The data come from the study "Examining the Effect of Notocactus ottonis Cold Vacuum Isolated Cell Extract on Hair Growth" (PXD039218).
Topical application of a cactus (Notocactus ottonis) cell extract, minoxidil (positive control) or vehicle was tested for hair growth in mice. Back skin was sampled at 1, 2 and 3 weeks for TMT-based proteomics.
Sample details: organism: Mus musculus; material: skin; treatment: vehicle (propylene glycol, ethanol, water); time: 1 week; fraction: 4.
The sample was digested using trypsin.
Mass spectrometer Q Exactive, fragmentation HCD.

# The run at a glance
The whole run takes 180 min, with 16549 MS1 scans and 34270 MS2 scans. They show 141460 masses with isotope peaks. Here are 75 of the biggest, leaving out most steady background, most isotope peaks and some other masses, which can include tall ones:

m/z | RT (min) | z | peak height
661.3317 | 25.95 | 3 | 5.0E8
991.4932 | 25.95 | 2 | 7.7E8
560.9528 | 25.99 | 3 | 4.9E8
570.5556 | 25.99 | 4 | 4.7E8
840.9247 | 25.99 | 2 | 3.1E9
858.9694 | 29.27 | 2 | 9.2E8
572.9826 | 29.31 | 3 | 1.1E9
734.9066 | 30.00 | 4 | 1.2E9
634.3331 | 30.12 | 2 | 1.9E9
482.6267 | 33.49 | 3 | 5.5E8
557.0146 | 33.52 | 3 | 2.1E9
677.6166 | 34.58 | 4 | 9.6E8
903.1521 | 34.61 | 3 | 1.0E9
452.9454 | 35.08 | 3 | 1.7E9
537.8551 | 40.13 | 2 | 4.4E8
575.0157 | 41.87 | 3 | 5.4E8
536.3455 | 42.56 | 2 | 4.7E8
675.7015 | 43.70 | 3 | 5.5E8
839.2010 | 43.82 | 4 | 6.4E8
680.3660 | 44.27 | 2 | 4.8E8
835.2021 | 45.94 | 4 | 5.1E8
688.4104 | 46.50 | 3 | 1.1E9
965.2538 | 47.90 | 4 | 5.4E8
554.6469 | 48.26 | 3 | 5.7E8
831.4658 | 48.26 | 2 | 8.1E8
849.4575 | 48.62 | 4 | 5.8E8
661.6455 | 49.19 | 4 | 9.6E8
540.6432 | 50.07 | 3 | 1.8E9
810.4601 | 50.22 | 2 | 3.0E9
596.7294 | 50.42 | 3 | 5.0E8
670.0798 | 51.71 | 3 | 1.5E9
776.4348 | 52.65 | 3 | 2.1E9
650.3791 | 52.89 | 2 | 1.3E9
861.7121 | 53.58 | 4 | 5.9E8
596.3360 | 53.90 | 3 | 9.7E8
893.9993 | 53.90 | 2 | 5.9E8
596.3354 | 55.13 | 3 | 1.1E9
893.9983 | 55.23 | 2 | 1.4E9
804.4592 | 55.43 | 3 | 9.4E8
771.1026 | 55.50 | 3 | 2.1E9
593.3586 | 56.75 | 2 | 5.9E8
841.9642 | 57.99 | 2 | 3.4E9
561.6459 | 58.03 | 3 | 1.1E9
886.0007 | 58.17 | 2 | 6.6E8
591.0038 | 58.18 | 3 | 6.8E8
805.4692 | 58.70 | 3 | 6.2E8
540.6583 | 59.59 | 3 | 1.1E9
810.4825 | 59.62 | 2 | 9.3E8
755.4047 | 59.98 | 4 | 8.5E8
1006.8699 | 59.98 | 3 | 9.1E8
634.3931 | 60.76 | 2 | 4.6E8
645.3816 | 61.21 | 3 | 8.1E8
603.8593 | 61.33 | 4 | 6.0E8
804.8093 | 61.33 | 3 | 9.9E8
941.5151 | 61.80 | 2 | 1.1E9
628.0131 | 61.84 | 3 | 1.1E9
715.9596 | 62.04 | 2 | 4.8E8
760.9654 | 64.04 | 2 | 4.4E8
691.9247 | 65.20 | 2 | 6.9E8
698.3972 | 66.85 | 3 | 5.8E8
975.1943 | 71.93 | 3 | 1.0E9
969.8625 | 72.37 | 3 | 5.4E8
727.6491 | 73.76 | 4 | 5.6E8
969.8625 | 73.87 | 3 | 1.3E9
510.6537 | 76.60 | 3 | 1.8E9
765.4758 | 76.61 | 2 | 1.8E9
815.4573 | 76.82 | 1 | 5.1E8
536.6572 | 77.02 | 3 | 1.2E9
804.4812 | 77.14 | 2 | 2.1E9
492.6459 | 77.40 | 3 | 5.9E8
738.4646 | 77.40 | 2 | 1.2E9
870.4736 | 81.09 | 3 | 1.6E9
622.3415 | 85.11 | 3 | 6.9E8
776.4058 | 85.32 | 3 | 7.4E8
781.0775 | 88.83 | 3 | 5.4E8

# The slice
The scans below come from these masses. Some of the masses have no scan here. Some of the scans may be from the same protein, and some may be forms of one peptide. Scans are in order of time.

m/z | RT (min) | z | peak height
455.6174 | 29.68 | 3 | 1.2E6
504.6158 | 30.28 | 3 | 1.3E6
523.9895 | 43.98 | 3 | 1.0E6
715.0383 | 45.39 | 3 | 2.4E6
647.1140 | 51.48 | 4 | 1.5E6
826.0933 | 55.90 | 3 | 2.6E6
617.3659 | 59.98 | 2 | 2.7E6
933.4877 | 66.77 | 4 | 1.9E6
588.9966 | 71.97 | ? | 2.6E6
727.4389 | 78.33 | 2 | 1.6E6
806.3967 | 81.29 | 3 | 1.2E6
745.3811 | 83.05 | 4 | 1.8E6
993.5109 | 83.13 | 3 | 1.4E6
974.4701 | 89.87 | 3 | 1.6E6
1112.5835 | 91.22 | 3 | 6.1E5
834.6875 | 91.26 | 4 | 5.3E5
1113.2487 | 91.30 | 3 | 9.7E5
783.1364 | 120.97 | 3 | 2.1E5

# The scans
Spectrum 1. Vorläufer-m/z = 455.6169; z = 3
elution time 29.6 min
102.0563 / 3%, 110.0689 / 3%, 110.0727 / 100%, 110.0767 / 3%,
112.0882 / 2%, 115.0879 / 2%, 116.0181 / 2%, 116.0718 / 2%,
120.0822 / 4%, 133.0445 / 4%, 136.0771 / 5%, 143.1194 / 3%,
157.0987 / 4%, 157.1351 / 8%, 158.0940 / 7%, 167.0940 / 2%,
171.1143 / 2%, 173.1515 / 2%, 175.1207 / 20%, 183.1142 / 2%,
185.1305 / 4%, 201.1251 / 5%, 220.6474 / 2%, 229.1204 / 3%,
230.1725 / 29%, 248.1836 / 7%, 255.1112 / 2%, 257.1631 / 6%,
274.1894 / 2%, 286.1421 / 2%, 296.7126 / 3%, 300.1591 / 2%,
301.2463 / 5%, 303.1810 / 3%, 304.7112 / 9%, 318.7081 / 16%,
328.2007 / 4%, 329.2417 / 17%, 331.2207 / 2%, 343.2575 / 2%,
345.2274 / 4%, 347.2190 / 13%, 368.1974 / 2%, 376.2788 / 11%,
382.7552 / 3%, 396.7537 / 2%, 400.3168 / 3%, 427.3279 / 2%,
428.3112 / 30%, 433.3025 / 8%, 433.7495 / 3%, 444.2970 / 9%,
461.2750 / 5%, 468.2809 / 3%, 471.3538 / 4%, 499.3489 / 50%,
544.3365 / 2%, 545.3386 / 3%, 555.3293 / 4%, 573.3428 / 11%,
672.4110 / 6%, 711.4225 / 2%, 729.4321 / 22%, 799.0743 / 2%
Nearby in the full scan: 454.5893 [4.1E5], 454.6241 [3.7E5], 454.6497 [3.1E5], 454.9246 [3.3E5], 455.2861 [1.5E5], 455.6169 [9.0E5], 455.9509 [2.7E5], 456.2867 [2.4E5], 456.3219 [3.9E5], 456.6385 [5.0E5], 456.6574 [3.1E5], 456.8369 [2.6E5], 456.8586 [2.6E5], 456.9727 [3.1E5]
Ion assignments:
| m/z | ion |
|---|---|
| 102.0563 | immonium E |
| 110.0727 | immonium H |
| 112.0882 | immonium R-NH3 |
| 143.1194 | internal-VA-CO |
| 157.0987 | internal-GV |
| 158.0940 | y1-NH3 |
| 171.1143 | internal-VA |
| 175.1207 | y1 |
| 201.1251 | internal-VE-CO |
| 229.1204 | internal-VE |
| 230.1725 | tag ion |
| 257.1631 | y2-NH3 |
| 274.1894 | y2 |
| 286.1421 | internal-GVE |
| 300.1591 | internal-EVA |
| 301.2463 | a1 |
| 318.7081 | b4²⁺ |
| 328.2007 | y3-NH3 |
| 329.2417 | b1 |
| 345.2274 | y3 |
| 347.2190 | b5²⁺ |
| 396.7537 | b6²⁺ |
| 400.3168 | a2 |
| 428.3112 | b2 |
| 433.7495 | y8²⁺ |
| 444.2970 | y4 |
| 461.2750 | b7²⁺ |
| 471.3538 | a3 |
| 499.3489 | b3 |
| 555.3293 | y5-H2O |
| 573.3428 | y5 |
| 672.4110 | y6 |
| 711.4225 | y7-H2O |
| 729.4321 | y7 |
Best hit: (tmt)-VVAHGVEVAVR
How sure: 99%
Close rivals: none

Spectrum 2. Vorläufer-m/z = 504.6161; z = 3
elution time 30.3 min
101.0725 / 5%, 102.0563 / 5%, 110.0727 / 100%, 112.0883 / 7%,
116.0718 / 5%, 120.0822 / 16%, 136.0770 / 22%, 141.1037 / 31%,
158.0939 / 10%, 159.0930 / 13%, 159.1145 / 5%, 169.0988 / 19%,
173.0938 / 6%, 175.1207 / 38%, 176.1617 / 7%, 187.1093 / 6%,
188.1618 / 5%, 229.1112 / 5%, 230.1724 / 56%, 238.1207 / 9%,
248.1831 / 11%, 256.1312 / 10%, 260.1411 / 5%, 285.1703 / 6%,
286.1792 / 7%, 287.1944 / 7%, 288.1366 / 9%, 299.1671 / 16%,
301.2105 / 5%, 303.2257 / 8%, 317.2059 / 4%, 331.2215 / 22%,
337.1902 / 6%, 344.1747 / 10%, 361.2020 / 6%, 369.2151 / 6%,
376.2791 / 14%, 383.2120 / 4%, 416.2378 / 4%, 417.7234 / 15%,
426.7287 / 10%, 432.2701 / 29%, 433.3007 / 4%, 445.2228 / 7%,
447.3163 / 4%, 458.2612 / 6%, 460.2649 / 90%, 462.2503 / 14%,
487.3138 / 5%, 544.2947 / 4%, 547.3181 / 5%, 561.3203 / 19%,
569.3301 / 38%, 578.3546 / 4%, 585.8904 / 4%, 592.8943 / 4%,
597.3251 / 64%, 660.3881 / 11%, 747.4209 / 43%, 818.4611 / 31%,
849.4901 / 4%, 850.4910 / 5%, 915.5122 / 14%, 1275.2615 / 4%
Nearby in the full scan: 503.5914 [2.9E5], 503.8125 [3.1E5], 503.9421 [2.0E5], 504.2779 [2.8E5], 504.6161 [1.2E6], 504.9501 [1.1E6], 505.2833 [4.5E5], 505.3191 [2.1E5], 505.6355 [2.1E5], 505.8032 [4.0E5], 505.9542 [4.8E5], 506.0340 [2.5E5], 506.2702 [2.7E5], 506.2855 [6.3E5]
Ion assignments:
| m/z | ion |
|---|---|
| 102.0563 | immonium E |
| 110.0727 | immonium H |
| 112.0883 | immonium R-NH3 |
| 141.1037 | internal-PA-CO |
| 158.0939 | y1-NH3 |
| 159.0930 | immonium W |
| 159.1145 | internal-SV-CO |
| 169.0988 | internal-PA |
| 175.1207 | y1 |
| 187.1093 | internal-SV |
| 230.1724 | tag ion |
| 238.1207 | internal-PAS-H2O |
| 256.1312 | internal-PAS |
| 260.1411 | internal-TW-CO |
| 286.1792 | internal-SVV |
| 288.1366 | internal-TW |
| 299.1671 | b3²⁺ |
| 303.2257 | a1 |
| 331.2215 | b1 |
| 344.1747 | y2-NH3 |
| 361.2020 | y2 |
| 383.2120 | b5²⁺ |
| 417.7234 | b6-H2O²⁺ |
| 426.7287 | b6²⁺ |
| 432.2701 | a2 |
| 445.2228 | y3-NH3 |
| 458.2612 | y8²⁺ |
| 460.2649 | b2 |
| 462.2503 | y3 |
| 544.2947 | y4-NH3 |
| 561.3203 | y4 |
| 569.3301 | a3 |
| 597.3251 | b3 |
| 660.3881 | y5 |
| 747.4209 | y6 |
| 818.4611 | y7 |
| 915.5122 | y8 |
Best hit: (tmt)-TEHPASVVTWR
How sure: 99%
Close rivals: none

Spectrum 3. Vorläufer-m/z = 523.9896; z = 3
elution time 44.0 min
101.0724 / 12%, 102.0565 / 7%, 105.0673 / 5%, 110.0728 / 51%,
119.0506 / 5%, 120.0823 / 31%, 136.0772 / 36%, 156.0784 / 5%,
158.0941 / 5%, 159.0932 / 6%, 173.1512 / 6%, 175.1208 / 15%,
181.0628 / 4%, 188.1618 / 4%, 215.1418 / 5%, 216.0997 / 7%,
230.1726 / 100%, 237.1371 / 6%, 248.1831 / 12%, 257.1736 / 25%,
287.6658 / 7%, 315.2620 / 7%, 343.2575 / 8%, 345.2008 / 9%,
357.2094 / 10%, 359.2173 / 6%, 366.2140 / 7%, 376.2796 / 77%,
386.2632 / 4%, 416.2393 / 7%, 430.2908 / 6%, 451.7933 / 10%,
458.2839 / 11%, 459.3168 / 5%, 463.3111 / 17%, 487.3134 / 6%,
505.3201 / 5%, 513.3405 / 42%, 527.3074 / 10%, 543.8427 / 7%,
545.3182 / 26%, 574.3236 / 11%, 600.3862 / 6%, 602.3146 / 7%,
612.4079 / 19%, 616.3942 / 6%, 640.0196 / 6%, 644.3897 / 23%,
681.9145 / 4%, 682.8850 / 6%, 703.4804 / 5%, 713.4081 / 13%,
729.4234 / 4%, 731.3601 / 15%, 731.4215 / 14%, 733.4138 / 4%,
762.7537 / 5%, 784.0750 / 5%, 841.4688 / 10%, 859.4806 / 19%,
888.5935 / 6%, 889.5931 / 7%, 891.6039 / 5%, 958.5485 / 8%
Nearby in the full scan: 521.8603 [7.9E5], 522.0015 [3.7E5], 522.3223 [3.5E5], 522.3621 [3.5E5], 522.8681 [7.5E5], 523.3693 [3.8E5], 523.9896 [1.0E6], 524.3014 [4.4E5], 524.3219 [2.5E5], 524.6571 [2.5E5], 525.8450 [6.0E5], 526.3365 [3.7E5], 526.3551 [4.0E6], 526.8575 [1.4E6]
Ion assignments:
| m/z | ion |
|---|---|
| 101.0724 | immonium Q |
| 110.0728 | immonium H |
| 216.0997 | internal-SQ |
| 230.1726 | tag ion |
| 237.1371 | internal-VH |
| 257.1736 | y2²⁺ |
| 345.2008 | b1 |
| 376.2796 | y1 |
| 430.2908 | a2 |
| 458.2839 | b2 |
| 513.3405 | y2 |
| 527.3074 | b3-H2O |
| 545.3182 | b3 |
| 612.4079 | y3 |
| 616.3942 | a4 |
| 644.3897 | b4 |
| 713.4081 | b5-H2O |
| 731.4215 | b5 |
| 841.4688 | b6-H2O |
| 859.4806 | b6 |
| 958.5485 | b7 |
Best hit: (tmt)-DLSVSQVVHK(tmt)
How sure: 99%
Close rivals: none

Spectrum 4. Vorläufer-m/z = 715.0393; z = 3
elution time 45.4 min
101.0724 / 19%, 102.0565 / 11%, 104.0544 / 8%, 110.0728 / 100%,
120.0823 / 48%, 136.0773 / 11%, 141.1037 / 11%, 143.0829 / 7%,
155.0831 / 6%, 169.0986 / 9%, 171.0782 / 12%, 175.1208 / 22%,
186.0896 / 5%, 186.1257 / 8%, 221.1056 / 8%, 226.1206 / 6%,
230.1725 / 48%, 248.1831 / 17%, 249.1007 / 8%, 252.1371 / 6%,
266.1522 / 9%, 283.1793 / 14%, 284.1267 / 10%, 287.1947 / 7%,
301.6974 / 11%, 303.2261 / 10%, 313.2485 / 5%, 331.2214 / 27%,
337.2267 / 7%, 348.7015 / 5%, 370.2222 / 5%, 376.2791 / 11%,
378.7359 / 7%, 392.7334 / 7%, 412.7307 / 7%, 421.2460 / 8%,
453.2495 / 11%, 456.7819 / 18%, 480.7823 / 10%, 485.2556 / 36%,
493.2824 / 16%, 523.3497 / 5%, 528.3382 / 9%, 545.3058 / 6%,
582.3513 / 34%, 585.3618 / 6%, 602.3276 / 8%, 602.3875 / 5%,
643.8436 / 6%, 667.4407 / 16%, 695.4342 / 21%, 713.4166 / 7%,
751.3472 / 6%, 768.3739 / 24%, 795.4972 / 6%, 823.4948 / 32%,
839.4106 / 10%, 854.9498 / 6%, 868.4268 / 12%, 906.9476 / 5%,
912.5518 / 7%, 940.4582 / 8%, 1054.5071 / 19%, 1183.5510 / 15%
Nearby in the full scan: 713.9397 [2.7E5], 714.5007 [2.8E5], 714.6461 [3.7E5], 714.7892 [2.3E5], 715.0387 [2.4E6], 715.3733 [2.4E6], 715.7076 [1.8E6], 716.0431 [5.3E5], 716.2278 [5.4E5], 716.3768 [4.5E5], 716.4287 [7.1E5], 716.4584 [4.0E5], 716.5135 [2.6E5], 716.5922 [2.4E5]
Ion assignments:
| m/z | ion |
|---|---|
| 101.0724 | immonium Q |
| 102.0565 | immonium E |
| 110.0728 | immonium H |
| 120.0823 | immonium F |
| 136.0773 | immonium Y |
| 141.1037 | internal-AP-CO |
| 155.0831 | internal-PG |
| 169.0986 | internal-AP |
| 175.1208 | y1 |
| 230.1725 | tag ion |
| 252.1371 | internal-PPG |
| 284.1267 | internal-PAD |
| 303.2261 | a1 |
| 331.2214 | b1 |
| 480.7823 | b7²⁺ |
| 485.2556 | y3 |
| 493.2824 | internal-PPGLQ |
| 545.3058 | b8²⁺ |
| 582.3513 | b4 |
| 602.3276 | b9²⁺ |
| 643.8436 | b10-H2O²⁺ |
| 667.4407 | a5 |
| 695.4342 | b5 |
| 751.3472 | y6-NH3 |
| 768.3739 | y6 |
| 795.4972 | a6 |
| 823.4948 | b6 |
| 839.4106 | y7 |
| 906.9476 | y16²⁺ |
| 940.4582 | y8 |
| 1054.5071 | y9 |
| 1183.5510 | y10 |
Best hit: (tmt)-TPPGLQHENTAPADYFR
How sure: 99%
Close rivals: none

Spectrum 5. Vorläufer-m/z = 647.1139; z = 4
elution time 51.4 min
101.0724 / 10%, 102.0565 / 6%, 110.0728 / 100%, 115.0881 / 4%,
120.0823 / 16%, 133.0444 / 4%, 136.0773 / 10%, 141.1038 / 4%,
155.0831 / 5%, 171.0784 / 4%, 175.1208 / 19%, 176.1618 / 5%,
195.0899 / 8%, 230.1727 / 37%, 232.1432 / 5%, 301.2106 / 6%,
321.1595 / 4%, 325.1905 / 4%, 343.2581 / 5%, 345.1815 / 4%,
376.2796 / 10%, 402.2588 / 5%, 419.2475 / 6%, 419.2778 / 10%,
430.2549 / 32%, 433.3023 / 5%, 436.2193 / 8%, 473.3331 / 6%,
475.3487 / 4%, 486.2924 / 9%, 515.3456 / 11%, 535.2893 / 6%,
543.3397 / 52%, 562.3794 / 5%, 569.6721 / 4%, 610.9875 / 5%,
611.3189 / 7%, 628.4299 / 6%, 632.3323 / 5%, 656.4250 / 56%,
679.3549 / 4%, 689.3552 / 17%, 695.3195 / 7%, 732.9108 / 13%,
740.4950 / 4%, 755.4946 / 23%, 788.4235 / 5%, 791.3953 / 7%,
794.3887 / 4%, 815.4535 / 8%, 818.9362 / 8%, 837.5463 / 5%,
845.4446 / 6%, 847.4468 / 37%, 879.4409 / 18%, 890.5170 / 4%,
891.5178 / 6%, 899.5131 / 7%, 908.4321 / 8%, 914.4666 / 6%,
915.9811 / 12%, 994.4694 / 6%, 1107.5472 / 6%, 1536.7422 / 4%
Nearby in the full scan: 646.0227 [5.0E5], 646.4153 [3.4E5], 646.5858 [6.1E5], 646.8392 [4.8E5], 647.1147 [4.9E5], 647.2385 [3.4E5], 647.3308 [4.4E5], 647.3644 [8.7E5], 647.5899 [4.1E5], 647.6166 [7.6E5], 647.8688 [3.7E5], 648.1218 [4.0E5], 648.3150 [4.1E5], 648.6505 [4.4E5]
Ion assignments:
| m/z | ion |
|---|---|
| 101.0724 | immonium Q |
| 102.0565 | immonium E |
| 110.0728 | immonium H |
| 136.0773 | immonium Y |
| 175.1208 | y1 |
| 195.0899 | internal-HG |
| 230.1727 | tag ion |
| 301.2106 | b1 |
| 321.1595 | y2-NH3 |
| 402.2588 | a2 |
| 419.2475 | y3-H2O |
| 430.2549 | b2 |
| 515.3456 | a3 |
| 543.3397 | b3 |
| 569.6721 | b12³⁺ |
| 610.9875 | y14³⁺ |
| 611.3189 | y14³⁺+i |
| 628.4299 | a4 |
| 656.4250 | b4 |
| 679.3549 | y5 |
| 732.9108 | y10²⁺ |
| 755.4946 | b5 |
| 818.9362 | y12²⁺ |
| 847.4468 | y13²⁺ |
| 879.4409 | y7 |
| 915.9811 | y14²⁺ |
| 994.4694 | y8 |
| 1107.5472 | y9 |
Best hit: (tmt)-AELLVHGGDK(tmt)LDAENQVYR
How sure: 99%
Close rivals: none
Another precursor seems to contribute: (tmt)-LC(cam)EGVGSVNVC(cam)VSSSR (3+, m/z 647.00): y4 436.2193, y5 535.2893, b3 632.3323, b4 689.3552, y6 695.3195, b5 788.4235, y7 794.3887, b6 845.4446, y8 908.4321

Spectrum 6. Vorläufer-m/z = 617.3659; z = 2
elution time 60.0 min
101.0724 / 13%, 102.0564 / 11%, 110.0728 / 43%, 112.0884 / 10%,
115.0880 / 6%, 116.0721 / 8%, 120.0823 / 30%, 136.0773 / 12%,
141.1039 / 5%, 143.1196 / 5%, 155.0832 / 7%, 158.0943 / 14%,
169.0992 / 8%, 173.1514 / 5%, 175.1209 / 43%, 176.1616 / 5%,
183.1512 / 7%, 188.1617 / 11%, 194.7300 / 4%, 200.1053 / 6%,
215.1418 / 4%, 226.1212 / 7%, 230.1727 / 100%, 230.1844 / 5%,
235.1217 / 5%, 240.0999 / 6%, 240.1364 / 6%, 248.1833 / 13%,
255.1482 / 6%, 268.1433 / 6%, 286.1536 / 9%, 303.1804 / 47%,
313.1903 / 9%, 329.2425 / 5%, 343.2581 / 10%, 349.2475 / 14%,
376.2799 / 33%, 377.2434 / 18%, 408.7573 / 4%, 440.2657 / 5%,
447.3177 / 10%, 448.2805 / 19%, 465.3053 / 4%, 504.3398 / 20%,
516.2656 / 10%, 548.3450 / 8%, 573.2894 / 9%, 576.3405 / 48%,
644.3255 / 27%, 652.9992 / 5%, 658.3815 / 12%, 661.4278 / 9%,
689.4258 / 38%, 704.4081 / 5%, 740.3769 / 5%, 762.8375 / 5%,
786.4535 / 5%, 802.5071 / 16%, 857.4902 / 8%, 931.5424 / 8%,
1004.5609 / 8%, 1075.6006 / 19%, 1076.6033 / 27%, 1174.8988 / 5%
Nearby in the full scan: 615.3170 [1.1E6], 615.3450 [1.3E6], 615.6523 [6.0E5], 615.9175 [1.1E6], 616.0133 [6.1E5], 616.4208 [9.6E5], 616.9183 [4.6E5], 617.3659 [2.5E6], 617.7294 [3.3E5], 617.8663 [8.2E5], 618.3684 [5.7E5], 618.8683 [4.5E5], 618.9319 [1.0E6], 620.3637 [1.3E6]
Ion assignments:
| m/z | ion |
|---|---|
| 101.0724 | immonium Q |
| 102.0564 | immonium E |
| 112.0884 | immonium R-NH3 |
| 120.0823 | immonium F |
| 158.0943 | y1-NH3 |
| 175.1209 | y1 |
| 230.1727 | tag ion |
| 286.1536 | y2-NH3 |
| 303.1804 | y2 |
| 313.1903 | internal-AQL |
| 349.2475 | a1 |
| 377.2434 | b1 |
| 448.2805 | b2 |
| 548.3450 | a3 |
| 576.3405 | b3 |
| 661.4278 | a4 |
| 689.4258 | b4 |
| 786.4535 | y6 |
| 802.5071 | b5 |
| 857.4902 | y7 |
Best hit: (tmt)-FAQLIEQR
How sure: 99%
Close rivals: none

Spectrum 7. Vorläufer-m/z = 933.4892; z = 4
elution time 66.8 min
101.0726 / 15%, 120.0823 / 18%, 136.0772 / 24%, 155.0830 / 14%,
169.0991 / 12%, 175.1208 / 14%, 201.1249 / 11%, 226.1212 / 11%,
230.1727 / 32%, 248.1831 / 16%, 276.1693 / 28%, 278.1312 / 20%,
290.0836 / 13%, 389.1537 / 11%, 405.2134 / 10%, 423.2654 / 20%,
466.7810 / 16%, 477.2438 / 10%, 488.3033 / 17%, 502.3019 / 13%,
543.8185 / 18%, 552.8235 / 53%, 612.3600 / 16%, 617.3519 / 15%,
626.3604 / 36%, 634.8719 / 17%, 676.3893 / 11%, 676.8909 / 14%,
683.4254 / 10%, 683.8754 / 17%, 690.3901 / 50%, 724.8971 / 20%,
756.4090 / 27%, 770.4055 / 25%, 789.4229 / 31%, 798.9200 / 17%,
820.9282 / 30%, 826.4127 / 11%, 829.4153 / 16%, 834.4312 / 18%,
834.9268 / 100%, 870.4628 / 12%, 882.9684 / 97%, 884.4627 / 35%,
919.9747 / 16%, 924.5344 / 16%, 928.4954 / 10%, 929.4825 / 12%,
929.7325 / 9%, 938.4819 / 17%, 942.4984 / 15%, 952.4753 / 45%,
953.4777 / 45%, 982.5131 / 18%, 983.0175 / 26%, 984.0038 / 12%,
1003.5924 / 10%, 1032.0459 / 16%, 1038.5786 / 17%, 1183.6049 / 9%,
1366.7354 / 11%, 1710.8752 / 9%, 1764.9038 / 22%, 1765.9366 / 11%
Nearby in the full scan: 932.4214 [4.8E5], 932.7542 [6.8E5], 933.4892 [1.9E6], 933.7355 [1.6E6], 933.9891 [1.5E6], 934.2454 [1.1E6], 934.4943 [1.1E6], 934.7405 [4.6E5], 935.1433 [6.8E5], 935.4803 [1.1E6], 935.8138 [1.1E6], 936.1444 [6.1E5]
Ion assignments:
| m/z | ion |
|---|---|
| 101.0726 | immonium Q |
| 120.0823 | immonium F |
| 169.0991 | internal-PA |
| 175.1208 | y1 |
| 226.1212 | internal-QP |
| 230.1727 | tag ion |
| 276.1693 | y2 |
| 290.0836 | internal-C(cam)E |
| 389.1537 | internal-C(cam)EV |
| 405.2134 | y3 |
| 423.2654 | b3²⁺ |
| 466.7810 | b4²⁺ |
| 502.3019 | b5²⁺ |
| 543.8185 | b6-H2O²⁺ |
| 552.8235 | b6²⁺ |
| 617.3519 | b7-H2O²⁺ |
| 626.3604 | b7²⁺ |
| 683.8754 | y9²⁺ |
| 690.3901 | b8²⁺ |
| 770.4055 | b9²⁺ |
| 798.9200 | y11²⁺ |
| 826.4127 | b10-NH3²⁺ |
| 834.4312 | y12²⁺ |
| 834.9268 | b10²⁺ |
| 882.9684 | y13²⁺ |
| 884.4627 | b11²⁺ |
| 919.9747 | b12²⁺ |
| 938.4819 | y14-NH3²⁺ |
| 982.5131 | y15²⁺ |
| 983.0175 | y15²⁺+i |
| 984.0038 | b13²⁺ |
| 1003.5924 | b5 |
| 1032.0459 | y16²⁺ |
| 1038.5786 | y6 |
| 1366.7354 | y9 |
Best hit: (tmt)-EK(tmt)ESATFQC(cam)EVAQPATEAAWFK(tmt)EETR
How sure: 98%
Close rivals: none

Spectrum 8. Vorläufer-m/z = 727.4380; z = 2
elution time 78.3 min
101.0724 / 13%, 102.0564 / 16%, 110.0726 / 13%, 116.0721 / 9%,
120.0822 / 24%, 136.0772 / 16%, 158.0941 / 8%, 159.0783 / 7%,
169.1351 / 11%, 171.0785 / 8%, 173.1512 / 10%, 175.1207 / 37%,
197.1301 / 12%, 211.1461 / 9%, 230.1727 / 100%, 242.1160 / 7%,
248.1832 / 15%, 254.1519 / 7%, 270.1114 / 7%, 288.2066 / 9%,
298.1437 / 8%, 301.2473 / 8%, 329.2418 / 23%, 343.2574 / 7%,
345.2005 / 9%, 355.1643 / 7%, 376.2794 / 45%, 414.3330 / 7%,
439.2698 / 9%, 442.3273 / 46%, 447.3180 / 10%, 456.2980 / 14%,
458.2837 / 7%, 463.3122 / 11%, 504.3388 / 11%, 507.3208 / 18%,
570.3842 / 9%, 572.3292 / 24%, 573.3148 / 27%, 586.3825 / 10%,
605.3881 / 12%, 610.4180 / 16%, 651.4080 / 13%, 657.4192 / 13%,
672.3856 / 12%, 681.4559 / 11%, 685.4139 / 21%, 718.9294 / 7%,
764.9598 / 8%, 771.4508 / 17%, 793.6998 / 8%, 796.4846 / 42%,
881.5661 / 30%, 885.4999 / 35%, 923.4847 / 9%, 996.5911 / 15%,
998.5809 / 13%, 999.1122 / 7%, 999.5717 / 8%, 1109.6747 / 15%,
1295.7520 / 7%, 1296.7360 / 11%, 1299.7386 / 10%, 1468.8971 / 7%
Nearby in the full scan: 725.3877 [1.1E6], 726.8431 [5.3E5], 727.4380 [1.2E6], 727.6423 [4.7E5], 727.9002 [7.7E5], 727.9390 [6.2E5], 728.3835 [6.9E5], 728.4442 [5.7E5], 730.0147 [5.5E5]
Ion assignments:
| m/z | ion |
|---|---|
| 158.0941 | y1-NH3 |
| 175.1207 | y1 |
| 230.1727 | tag ion |
| 345.2005 | b1 |
| 439.2698 | y4-NH3 |
| 456.2980 | y4 |
| 458.2837 | b2 |
| 573.3148 | b3 |
| 672.3856 | b4 |
| 718.9294 | prec-NH3²⁺ |
| 771.4508 | b5 |
| 881.5661 | y8 |
| 885.4999 | b6 |
| 996.5911 | y9 |
| 998.5809 | b7 |
| 1109.6747 | y10 |
Best hit: (tmt)-DLDVVNIPLAR
How sure: 99%
Close rivals: none

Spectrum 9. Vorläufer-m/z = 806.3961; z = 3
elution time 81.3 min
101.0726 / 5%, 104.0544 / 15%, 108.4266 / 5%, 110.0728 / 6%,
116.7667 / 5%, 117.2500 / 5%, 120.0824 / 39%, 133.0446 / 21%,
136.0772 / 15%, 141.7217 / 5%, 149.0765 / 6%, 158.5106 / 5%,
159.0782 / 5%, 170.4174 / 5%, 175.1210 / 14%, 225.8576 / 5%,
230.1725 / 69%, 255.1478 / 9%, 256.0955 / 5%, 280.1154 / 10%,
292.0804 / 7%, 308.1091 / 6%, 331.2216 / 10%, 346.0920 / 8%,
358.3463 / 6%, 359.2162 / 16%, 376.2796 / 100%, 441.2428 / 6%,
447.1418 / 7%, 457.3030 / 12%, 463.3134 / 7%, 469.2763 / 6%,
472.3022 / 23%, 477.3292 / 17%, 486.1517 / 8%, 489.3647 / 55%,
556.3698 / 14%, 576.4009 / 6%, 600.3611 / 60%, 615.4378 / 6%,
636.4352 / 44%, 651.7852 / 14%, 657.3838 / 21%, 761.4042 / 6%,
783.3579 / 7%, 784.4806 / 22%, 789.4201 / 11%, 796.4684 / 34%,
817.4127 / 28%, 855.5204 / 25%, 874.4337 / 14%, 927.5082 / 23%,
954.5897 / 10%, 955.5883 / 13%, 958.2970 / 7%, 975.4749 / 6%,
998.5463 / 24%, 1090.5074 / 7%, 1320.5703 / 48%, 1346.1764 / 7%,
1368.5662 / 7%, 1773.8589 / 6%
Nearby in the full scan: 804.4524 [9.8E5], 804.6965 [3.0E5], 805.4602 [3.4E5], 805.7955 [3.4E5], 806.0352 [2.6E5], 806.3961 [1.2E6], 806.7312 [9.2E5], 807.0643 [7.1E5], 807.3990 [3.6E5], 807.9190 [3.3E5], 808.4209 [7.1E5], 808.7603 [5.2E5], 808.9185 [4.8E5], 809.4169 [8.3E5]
Ion assignments:
| m/z | ion |
|---|---|
| 101.0726 | immonium Q |
| 104.0544 | immonium M |
| 120.0824 | immonium F |
| 133.0446 | immonium C(cam) |
| 159.0782 | internal-GT |
| 230.1725 | tag ion |
| 280.1154 | internal-C(cam)F-CO |
| 292.0804 | internal-MC(cam) |
| 308.1091 | internal-C(cam)F |
| 331.2216 | a1 |
| 346.0920 | internal-DDD |
| 359.2162 | b1 |
| 376.2796 | y1 |
| 447.1418 | internal-TDDD |
| 472.3022 | b2 |
| 489.3647 | y2 |
| 600.3611 | b3 |
| 636.4352 | y3 |
| 657.3838 | b4 |
| 789.4201 | a5 |
| 796.4684 | y4 |
| 817.4127 | b5 |
| 874.4337 | b6 |
| 927.5082 | y5 |
| 998.5463 | y6 |
| 1090.5074 | b8 |
| 1320.5703 | b10 |
Best hit: (tmt)-ELQGC(cam)GTDDDVAMC(cam)FIK(tmt)
How sure: 99%
Close rivals: none

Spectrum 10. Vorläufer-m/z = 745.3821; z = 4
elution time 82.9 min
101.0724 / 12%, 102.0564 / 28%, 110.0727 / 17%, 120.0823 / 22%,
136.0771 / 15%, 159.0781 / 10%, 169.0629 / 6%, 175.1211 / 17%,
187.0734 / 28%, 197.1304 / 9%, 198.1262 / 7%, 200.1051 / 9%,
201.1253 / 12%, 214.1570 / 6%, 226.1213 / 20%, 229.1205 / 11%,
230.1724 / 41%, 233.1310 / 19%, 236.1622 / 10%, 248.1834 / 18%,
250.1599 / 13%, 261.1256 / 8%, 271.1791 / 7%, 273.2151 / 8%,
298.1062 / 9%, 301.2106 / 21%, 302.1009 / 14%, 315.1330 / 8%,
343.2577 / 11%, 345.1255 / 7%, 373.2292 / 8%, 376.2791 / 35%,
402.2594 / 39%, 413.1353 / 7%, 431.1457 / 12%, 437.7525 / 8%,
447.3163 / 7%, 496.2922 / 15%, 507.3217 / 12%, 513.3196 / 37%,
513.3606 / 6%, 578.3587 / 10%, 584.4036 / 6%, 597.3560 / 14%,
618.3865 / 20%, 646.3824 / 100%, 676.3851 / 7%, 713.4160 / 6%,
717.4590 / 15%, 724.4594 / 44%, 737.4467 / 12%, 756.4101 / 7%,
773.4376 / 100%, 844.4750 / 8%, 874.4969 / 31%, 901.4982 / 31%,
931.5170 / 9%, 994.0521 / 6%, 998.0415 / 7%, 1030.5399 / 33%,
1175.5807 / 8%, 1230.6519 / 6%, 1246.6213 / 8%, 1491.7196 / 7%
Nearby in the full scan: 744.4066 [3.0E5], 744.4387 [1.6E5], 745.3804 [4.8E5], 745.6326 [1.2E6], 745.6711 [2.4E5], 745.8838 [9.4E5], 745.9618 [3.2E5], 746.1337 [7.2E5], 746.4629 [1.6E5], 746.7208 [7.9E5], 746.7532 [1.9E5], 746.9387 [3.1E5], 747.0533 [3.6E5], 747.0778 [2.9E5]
Ion assignments:
| m/z | ion |
|---|---|
| 101.0724 | immonium Q |
| 102.0564 | immonium E |
| 120.0823 | immonium F |
| 136.0771 | immonium Y |
| 159.0781 | internal-EG-CO |
| 169.0629 | internal-EG-H2O |
| 175.1211 | y1 |
| 187.0734 | internal-EG |
| 198.1262 | internal-PQ-CO |
| 200.1051 | internal-AQ |
| 201.1253 | internal-TV |
| 226.1213 | internal-PQ |
| 229.1205 | internal-VE |
| 230.1724 | tag ion |
| 233.1310 | internal-PY-CO |
| 261.1256 | internal-PY |
| 271.1791 | y2-NH3 |
| 273.2151 | a1 |
| 301.2106 | b1 |
| 302.1009 | internal-GED |
| 315.1330 | internal-DAQ |
| 402.2594 | b2 |
| 431.1457 | internal-EGED |
| 496.2922 | y4-NH3 |
| 513.3196 | y4 |
| 618.3865 | a4 |
| 646.3824 | b4 |
| 676.3851 | y5 |
| 756.4101 | y6-NH3 |
| 773.4376 | y6 |
| 844.4750 | y7 |
| 874.4969 | b6 |
| 901.4982 | y8 |
| 931.5170 | b7 |
| 1030.5399 | y9 |
| 1175.5807 | b9 |
| 1230.6519 | y11 |
| 1246.6213 | b10 |
Best hit: (tmt)-ATPFVEGEDAQITC(cam)TVEGAPYPQIR
How sure: 99%
Close rivals: none

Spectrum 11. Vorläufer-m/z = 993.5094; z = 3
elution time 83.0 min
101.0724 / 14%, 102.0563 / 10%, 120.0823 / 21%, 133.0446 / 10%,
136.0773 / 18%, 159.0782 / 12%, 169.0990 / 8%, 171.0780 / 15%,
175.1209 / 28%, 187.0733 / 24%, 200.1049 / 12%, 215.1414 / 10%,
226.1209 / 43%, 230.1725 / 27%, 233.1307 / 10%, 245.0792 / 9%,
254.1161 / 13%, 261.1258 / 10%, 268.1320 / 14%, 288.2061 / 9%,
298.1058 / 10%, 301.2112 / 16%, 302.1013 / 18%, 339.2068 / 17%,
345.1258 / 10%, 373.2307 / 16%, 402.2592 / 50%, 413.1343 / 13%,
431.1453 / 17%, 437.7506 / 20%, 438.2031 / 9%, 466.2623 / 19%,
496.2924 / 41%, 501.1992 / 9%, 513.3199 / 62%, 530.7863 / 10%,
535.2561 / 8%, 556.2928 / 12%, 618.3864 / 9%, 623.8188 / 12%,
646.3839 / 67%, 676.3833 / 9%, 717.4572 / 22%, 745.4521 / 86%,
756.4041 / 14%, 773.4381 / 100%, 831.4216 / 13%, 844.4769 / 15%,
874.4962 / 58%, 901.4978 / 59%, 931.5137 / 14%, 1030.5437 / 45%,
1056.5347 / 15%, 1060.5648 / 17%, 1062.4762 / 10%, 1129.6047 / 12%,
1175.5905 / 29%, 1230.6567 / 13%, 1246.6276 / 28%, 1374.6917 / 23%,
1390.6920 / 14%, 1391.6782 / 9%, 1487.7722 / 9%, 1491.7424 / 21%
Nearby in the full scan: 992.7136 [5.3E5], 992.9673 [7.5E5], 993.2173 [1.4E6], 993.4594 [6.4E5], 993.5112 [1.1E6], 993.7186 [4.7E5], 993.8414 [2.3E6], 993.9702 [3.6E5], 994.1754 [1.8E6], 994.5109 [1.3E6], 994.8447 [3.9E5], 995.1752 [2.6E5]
The same neutral mass as scan 10, in a different charge state and at about the same time. Recurring here: scan 10's y1, y4, y5, y6, y7, y8, y9 and y11.
Ion assignments:
| m/z | ion |
|---|---|
| 101.0724 | immonium Q |
| 102.0563 | immonium E |
| 120.0823 | immonium F |
| 133.0446 | immonium C(cam) |
| 136.0773 | immonium Y |
| 159.0782 | internal-EG-CO |
| 169.0990 | internal-AP |
| 175.1209 | y1 |
| 187.0733 | internal-EG |
| 200.1049 | internal-AQ |
| 215.1414 | internal-IT |
| 226.1209 | internal-PQ |
| 230.1725 | tag ion |
| 233.1307 | internal-PY-CO |
| 245.0792 | internal-ED |
| 261.1258 | internal-PY |
| 288.2061 | y2 |
| 301.2112 | b1 |
| 302.1013 | internal-GED |
| 339.2068 | internal-PQI |
| 402.2592 | b2 |
| 431.1453 | internal-EGED |
| 496.2924 | y4-NH3 |
| 513.3199 | y4 |
| 618.3864 | a4 |
| 646.3839 | b4 |
| 676.3833 | y5 |
| 717.4572 | a5 |
| 745.4521 | b5 |
| 773.4381 | y6 |
| 844.4769 | y7 |
| 874.4962 | b6 |
| 901.4978 | y8 |
| 931.5137 | b7 |
| 1030.5437 | y9 |
| 1060.5648 | b8 |
| 1129.6047 | y10 |
| 1175.5905 | b9 |
| 1230.6567 | y11 |
| 1246.6276 | b10 |
| 1374.6917 | b11 |
| 1390.6920 | y12 |
| 1487.7722 | b12 |
| 1491.7424 | y13 |
Best hit: (tmt)-ATPFVEGEDAQITC(cam)TVEGAPYPQIR
How sure: 99%
Close rivals: none

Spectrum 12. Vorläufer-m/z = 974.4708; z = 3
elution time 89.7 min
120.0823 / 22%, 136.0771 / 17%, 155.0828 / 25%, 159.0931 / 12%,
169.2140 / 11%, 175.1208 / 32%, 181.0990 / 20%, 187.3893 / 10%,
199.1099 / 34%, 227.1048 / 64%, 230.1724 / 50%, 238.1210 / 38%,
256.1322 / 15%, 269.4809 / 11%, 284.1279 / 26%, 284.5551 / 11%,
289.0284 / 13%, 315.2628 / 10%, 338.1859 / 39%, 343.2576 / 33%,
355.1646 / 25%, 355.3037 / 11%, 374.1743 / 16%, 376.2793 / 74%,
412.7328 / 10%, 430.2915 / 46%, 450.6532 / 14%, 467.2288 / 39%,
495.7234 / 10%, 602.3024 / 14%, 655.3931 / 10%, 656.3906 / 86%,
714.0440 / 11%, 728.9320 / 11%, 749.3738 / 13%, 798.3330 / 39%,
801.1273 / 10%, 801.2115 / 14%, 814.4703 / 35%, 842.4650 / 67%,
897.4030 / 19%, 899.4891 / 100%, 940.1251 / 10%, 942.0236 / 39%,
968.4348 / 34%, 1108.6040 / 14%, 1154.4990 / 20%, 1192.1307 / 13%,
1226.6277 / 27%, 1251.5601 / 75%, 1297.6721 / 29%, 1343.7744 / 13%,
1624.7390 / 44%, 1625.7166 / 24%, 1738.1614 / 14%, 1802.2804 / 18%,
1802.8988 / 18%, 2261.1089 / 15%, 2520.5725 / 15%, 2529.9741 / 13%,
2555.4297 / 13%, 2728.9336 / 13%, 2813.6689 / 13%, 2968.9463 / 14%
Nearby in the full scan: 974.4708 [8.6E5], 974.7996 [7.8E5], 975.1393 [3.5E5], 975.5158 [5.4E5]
Ion assignments:
| m/z | ion |
|---|---|
| 120.0823 | immonium F |
| 136.0771 | immonium Y |
| 155.0828 | internal-GP |
| 159.0931 | immonium W |
| 175.1208 | y1 |
| 181.0990 | internal-PT-H2O |
| 199.1099 | internal-PT |
| 227.1048 | internal-PE |
| 230.1724 | tag ion |
| 238.1210 | internal-GPT-H2O |
| 256.1322 | internal-GPT |
| 284.1279 | internal-PGE |
| 315.2628 | a1 |
| 338.1859 | y2 |
| 343.2576 | b1 |
| 355.1646 | internal-PGEA |
| 374.1743 | internal-PEF |
| 430.2915 | b2 |
| 467.2288 | y3 |
| 656.3906 | b4 |
| 798.3330 | y6 |
| 814.4703 | a5 |
| 842.4650 | b5 |
| 897.4030 | y7 |
| 899.4891 | b6 |
| 968.4348 | y8 |
| 1154.4990 | y10 |
| 1226.6277 | b9 |
| 1251.5601 | y11 |
| 1297.6721 | b10 |
| 1624.7390 | y14 |
Best hit: (tmt)-LSPEWGPTEAPEFPGEAVSEDEYR
How sure: 99%
Close rivals: none

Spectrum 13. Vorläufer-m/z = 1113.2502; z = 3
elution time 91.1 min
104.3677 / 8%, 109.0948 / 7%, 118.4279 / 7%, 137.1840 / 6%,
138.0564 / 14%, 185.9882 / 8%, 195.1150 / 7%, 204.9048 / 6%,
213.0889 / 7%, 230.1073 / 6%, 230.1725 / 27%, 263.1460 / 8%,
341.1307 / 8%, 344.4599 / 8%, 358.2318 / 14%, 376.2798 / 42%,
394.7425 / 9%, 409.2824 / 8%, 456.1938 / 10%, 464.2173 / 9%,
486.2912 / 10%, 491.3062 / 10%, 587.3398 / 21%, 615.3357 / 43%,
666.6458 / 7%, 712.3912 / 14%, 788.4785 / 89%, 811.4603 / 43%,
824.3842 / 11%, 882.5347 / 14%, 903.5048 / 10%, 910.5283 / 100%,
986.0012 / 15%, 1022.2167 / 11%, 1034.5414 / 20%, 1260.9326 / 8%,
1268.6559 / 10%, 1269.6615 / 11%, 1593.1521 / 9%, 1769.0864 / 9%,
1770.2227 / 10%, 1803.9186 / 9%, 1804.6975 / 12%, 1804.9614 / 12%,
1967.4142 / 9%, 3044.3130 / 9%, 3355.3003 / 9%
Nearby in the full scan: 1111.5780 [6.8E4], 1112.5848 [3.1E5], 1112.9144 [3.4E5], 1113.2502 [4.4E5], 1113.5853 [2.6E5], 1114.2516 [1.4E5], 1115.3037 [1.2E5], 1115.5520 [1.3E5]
Ion assignments:
| m/z | ion |
|---|---|
| 195.1150 | internal-PP |
| 213.0889 | internal-DP |
| 230.1725 | tag ion |
| 358.2318 | b1 |
| 376.2798 | y1 |
| 394.7425 | y5²⁺ |
| 456.1938 | internal-PTC(cam)P |
| 464.2173 | internal-PPPGD |
| 486.2912 | b2 |
| 491.3062 | y2 |
| 587.3398 | a3 |
| 615.3357 | b3 |
| 712.3912 | b4 |
| 788.4785 | y5 |
| 811.4603 | b5 |
| 882.5347 | a6 |
| 903.5048 | y6 |
| 910.5283 | b6 |
| 986.0012 | y17²⁺ |
| 1034.5414 | y7 |
| 1268.6559 | b9 |
| 1269.6615 | b9+i |
Best hit: (tmt)-QQEPVVPTC(cam)PPPGDLSAADLMDPSLDK(tmt) as its M+2 isotope
How sure: 99%
Close rivals: none

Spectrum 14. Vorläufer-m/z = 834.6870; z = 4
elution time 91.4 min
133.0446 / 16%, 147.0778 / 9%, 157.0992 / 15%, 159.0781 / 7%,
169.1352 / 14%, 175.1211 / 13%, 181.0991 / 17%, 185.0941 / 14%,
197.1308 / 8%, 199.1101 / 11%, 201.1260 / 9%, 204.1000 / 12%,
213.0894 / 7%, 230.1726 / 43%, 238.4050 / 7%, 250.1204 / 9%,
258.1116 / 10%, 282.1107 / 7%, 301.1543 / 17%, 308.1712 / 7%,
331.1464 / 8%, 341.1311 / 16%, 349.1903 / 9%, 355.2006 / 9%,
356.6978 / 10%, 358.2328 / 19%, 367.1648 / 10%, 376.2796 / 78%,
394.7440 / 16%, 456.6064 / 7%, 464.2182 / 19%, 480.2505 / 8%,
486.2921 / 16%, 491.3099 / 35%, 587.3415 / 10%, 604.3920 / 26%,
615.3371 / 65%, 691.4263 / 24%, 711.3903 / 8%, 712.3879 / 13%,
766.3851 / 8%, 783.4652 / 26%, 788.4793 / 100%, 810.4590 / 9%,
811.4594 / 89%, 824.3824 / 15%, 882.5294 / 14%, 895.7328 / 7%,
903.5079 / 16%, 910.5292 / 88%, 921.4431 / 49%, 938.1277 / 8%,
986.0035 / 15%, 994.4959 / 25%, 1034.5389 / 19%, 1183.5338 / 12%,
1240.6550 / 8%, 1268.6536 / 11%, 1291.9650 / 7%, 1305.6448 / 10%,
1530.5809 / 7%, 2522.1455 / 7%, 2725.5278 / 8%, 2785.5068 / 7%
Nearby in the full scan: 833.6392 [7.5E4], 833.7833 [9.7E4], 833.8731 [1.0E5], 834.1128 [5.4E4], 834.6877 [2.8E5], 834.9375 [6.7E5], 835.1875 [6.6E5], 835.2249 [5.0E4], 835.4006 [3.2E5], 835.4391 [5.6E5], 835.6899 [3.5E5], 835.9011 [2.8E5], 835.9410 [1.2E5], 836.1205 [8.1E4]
Ion assignments:
| m/z | ion |
|---|---|
| 133.0446 | immonium C(cam) |
| 157.0992 | internal-PS-CO |
| 159.0781 | internal-SA |
| 169.1352 | internal-PV-CO |
| 181.0991 | internal-PT-H2O |
| 185.0941 | internal-PS |
| 197.1308 | internal-PV |
| 199.1101 | internal-PT |
| 201.1260 | internal-LS |
| 213.0894 | internal-DP |
| 230.1726 | tag ion |
| 258.1116 | internal-QE |
| 349.1903 | internal-PPPG |
| 358.2328 | b1 |
| 367.1648 | internal-PPGD |
| 376.2796 | y1 |
| 394.7440 | y5²⁺ |
| 464.2182 | internal-PPPGD |
| 480.2505 | internal-PPGDL |
| 486.2921 | b2 |
| 491.3099 | y2 |
| 587.3415 | a3 |
| 604.3920 | y3 |
| 615.3371 | b3 |
| 691.4263 | y4 |
| 712.3879 | b4 |
| 783.4652 | a5 |
| 788.4793 | y5 |
| 811.4594 | b5 |
| 882.5294 | a6 |
| 903.5079 | y6 |
| 910.5292 | b6 |
| 986.0035 | y17²⁺ |
| 1268.6536 | b9 |
Best hit: (tmt)-QQEPVVPTC(cam)PPPGDLSAADLMDPSLDK(tmt)
How sure: 99%
Close rivals: none

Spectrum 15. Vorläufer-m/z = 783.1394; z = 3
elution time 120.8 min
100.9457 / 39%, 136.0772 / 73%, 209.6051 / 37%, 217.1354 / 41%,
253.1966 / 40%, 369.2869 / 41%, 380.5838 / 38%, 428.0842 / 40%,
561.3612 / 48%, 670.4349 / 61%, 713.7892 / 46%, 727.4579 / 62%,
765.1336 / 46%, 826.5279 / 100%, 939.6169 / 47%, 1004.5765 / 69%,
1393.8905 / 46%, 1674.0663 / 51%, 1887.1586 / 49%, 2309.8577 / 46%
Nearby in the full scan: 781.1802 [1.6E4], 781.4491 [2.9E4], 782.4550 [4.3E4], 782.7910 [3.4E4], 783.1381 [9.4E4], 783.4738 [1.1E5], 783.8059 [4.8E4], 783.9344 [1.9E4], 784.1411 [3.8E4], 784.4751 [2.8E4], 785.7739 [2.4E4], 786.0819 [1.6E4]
Ion assignments:
| m/z | ion |
|---|---|
| 136.0772 | immonium Y |
| 561.3612 | y4 |
| 670.4349 | b4 |
| 727.4579 | b5 |
| 826.5279 | b6 |
| 939.6169 | b7 |
| 1004.5765 | y8 |
Best hit: (tmt)-VLIDGVLQYLPFQAAGGK(tmt)
How sure: 90%
Close rivals: none

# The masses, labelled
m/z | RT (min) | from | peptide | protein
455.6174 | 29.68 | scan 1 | (tmt)-VVAHGVEVAVR | Fcgbp
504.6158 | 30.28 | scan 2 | (tmt)-TEHPASVVTWR | Obscn
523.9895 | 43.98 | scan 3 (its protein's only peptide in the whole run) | (tmt)-DLSVSQVVHK(tmt) | Serpina3m (rests on one peptide)
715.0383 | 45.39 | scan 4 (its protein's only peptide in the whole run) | (tmt)-TPPGLQHENTAPADYFR | Nup58 (rests on one peptide)
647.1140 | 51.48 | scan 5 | (tmt)-AELLVHGGDK(tmt)LDAENQVYR | Obscn
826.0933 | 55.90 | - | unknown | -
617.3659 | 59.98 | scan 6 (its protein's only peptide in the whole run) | (tmt)-FAQLIEQR | Acp6 (rests on one peptide)
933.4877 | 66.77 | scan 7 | (tmt)-EK(tmt)ESATFQC(cam)EVAQPATEAAWFK(tmt)EETR | Obscn
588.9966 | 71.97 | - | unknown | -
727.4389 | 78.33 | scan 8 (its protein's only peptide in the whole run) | (tmt)-DLDVVNIPLAR | Apob (rests on one peptide)
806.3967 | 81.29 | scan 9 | (tmt)-ELQGC(cam)GTDDDVAMC(cam)FIK(tmt) | Obscn
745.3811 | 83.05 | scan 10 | (tmt)-ATPFVEGEDAQITC(cam)TVEGAPYPQIR | Obscn
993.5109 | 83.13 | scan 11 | (tmt)-ATPFVEGEDAQITC(cam)TVEGAPYPQIR | Obscn
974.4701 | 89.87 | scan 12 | (tmt)-LSPEWGPTEAPEFPGEAVSEDEYR | Obscn
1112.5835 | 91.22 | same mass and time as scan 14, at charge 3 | (tmt)-QQEPVVPTC(cam)PPPGDLSAADLMDPSLDK(tmt) | Obscn
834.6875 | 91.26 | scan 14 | (tmt)-QQEPVVPTC(cam)PPPGDLSAADLMDPSLDK(tmt) | Obscn
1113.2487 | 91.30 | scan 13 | (tmt)-QQEPVVPTC(cam)PPPGDLSAADLMDPSLDK(tmt) as its M+2 isotope | Obscn
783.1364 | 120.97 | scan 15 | (tmt)-VLIDGVLQYLPFQAAGGK(tmt) | Fcgbp

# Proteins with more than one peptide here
- Scans 1 and 15: 2 peptides of Mucin-2 (Fcgbp, E9Q9C6, Mus musculus). These scans cover residues 509-519 and 526-543 of its 2583 residues.
- Scans 2, 5, 7, 9, 10, 11, 12, 13 and 14: 7 peptides of Obscurin (Obscn, A2AAJ9, Mus musculus). These scans cover residues 344-369, 3371-3381, 5797-5823, 6617-6640, 6706-6722, 7065-7089 and 7391-7409 of its 8886 residues.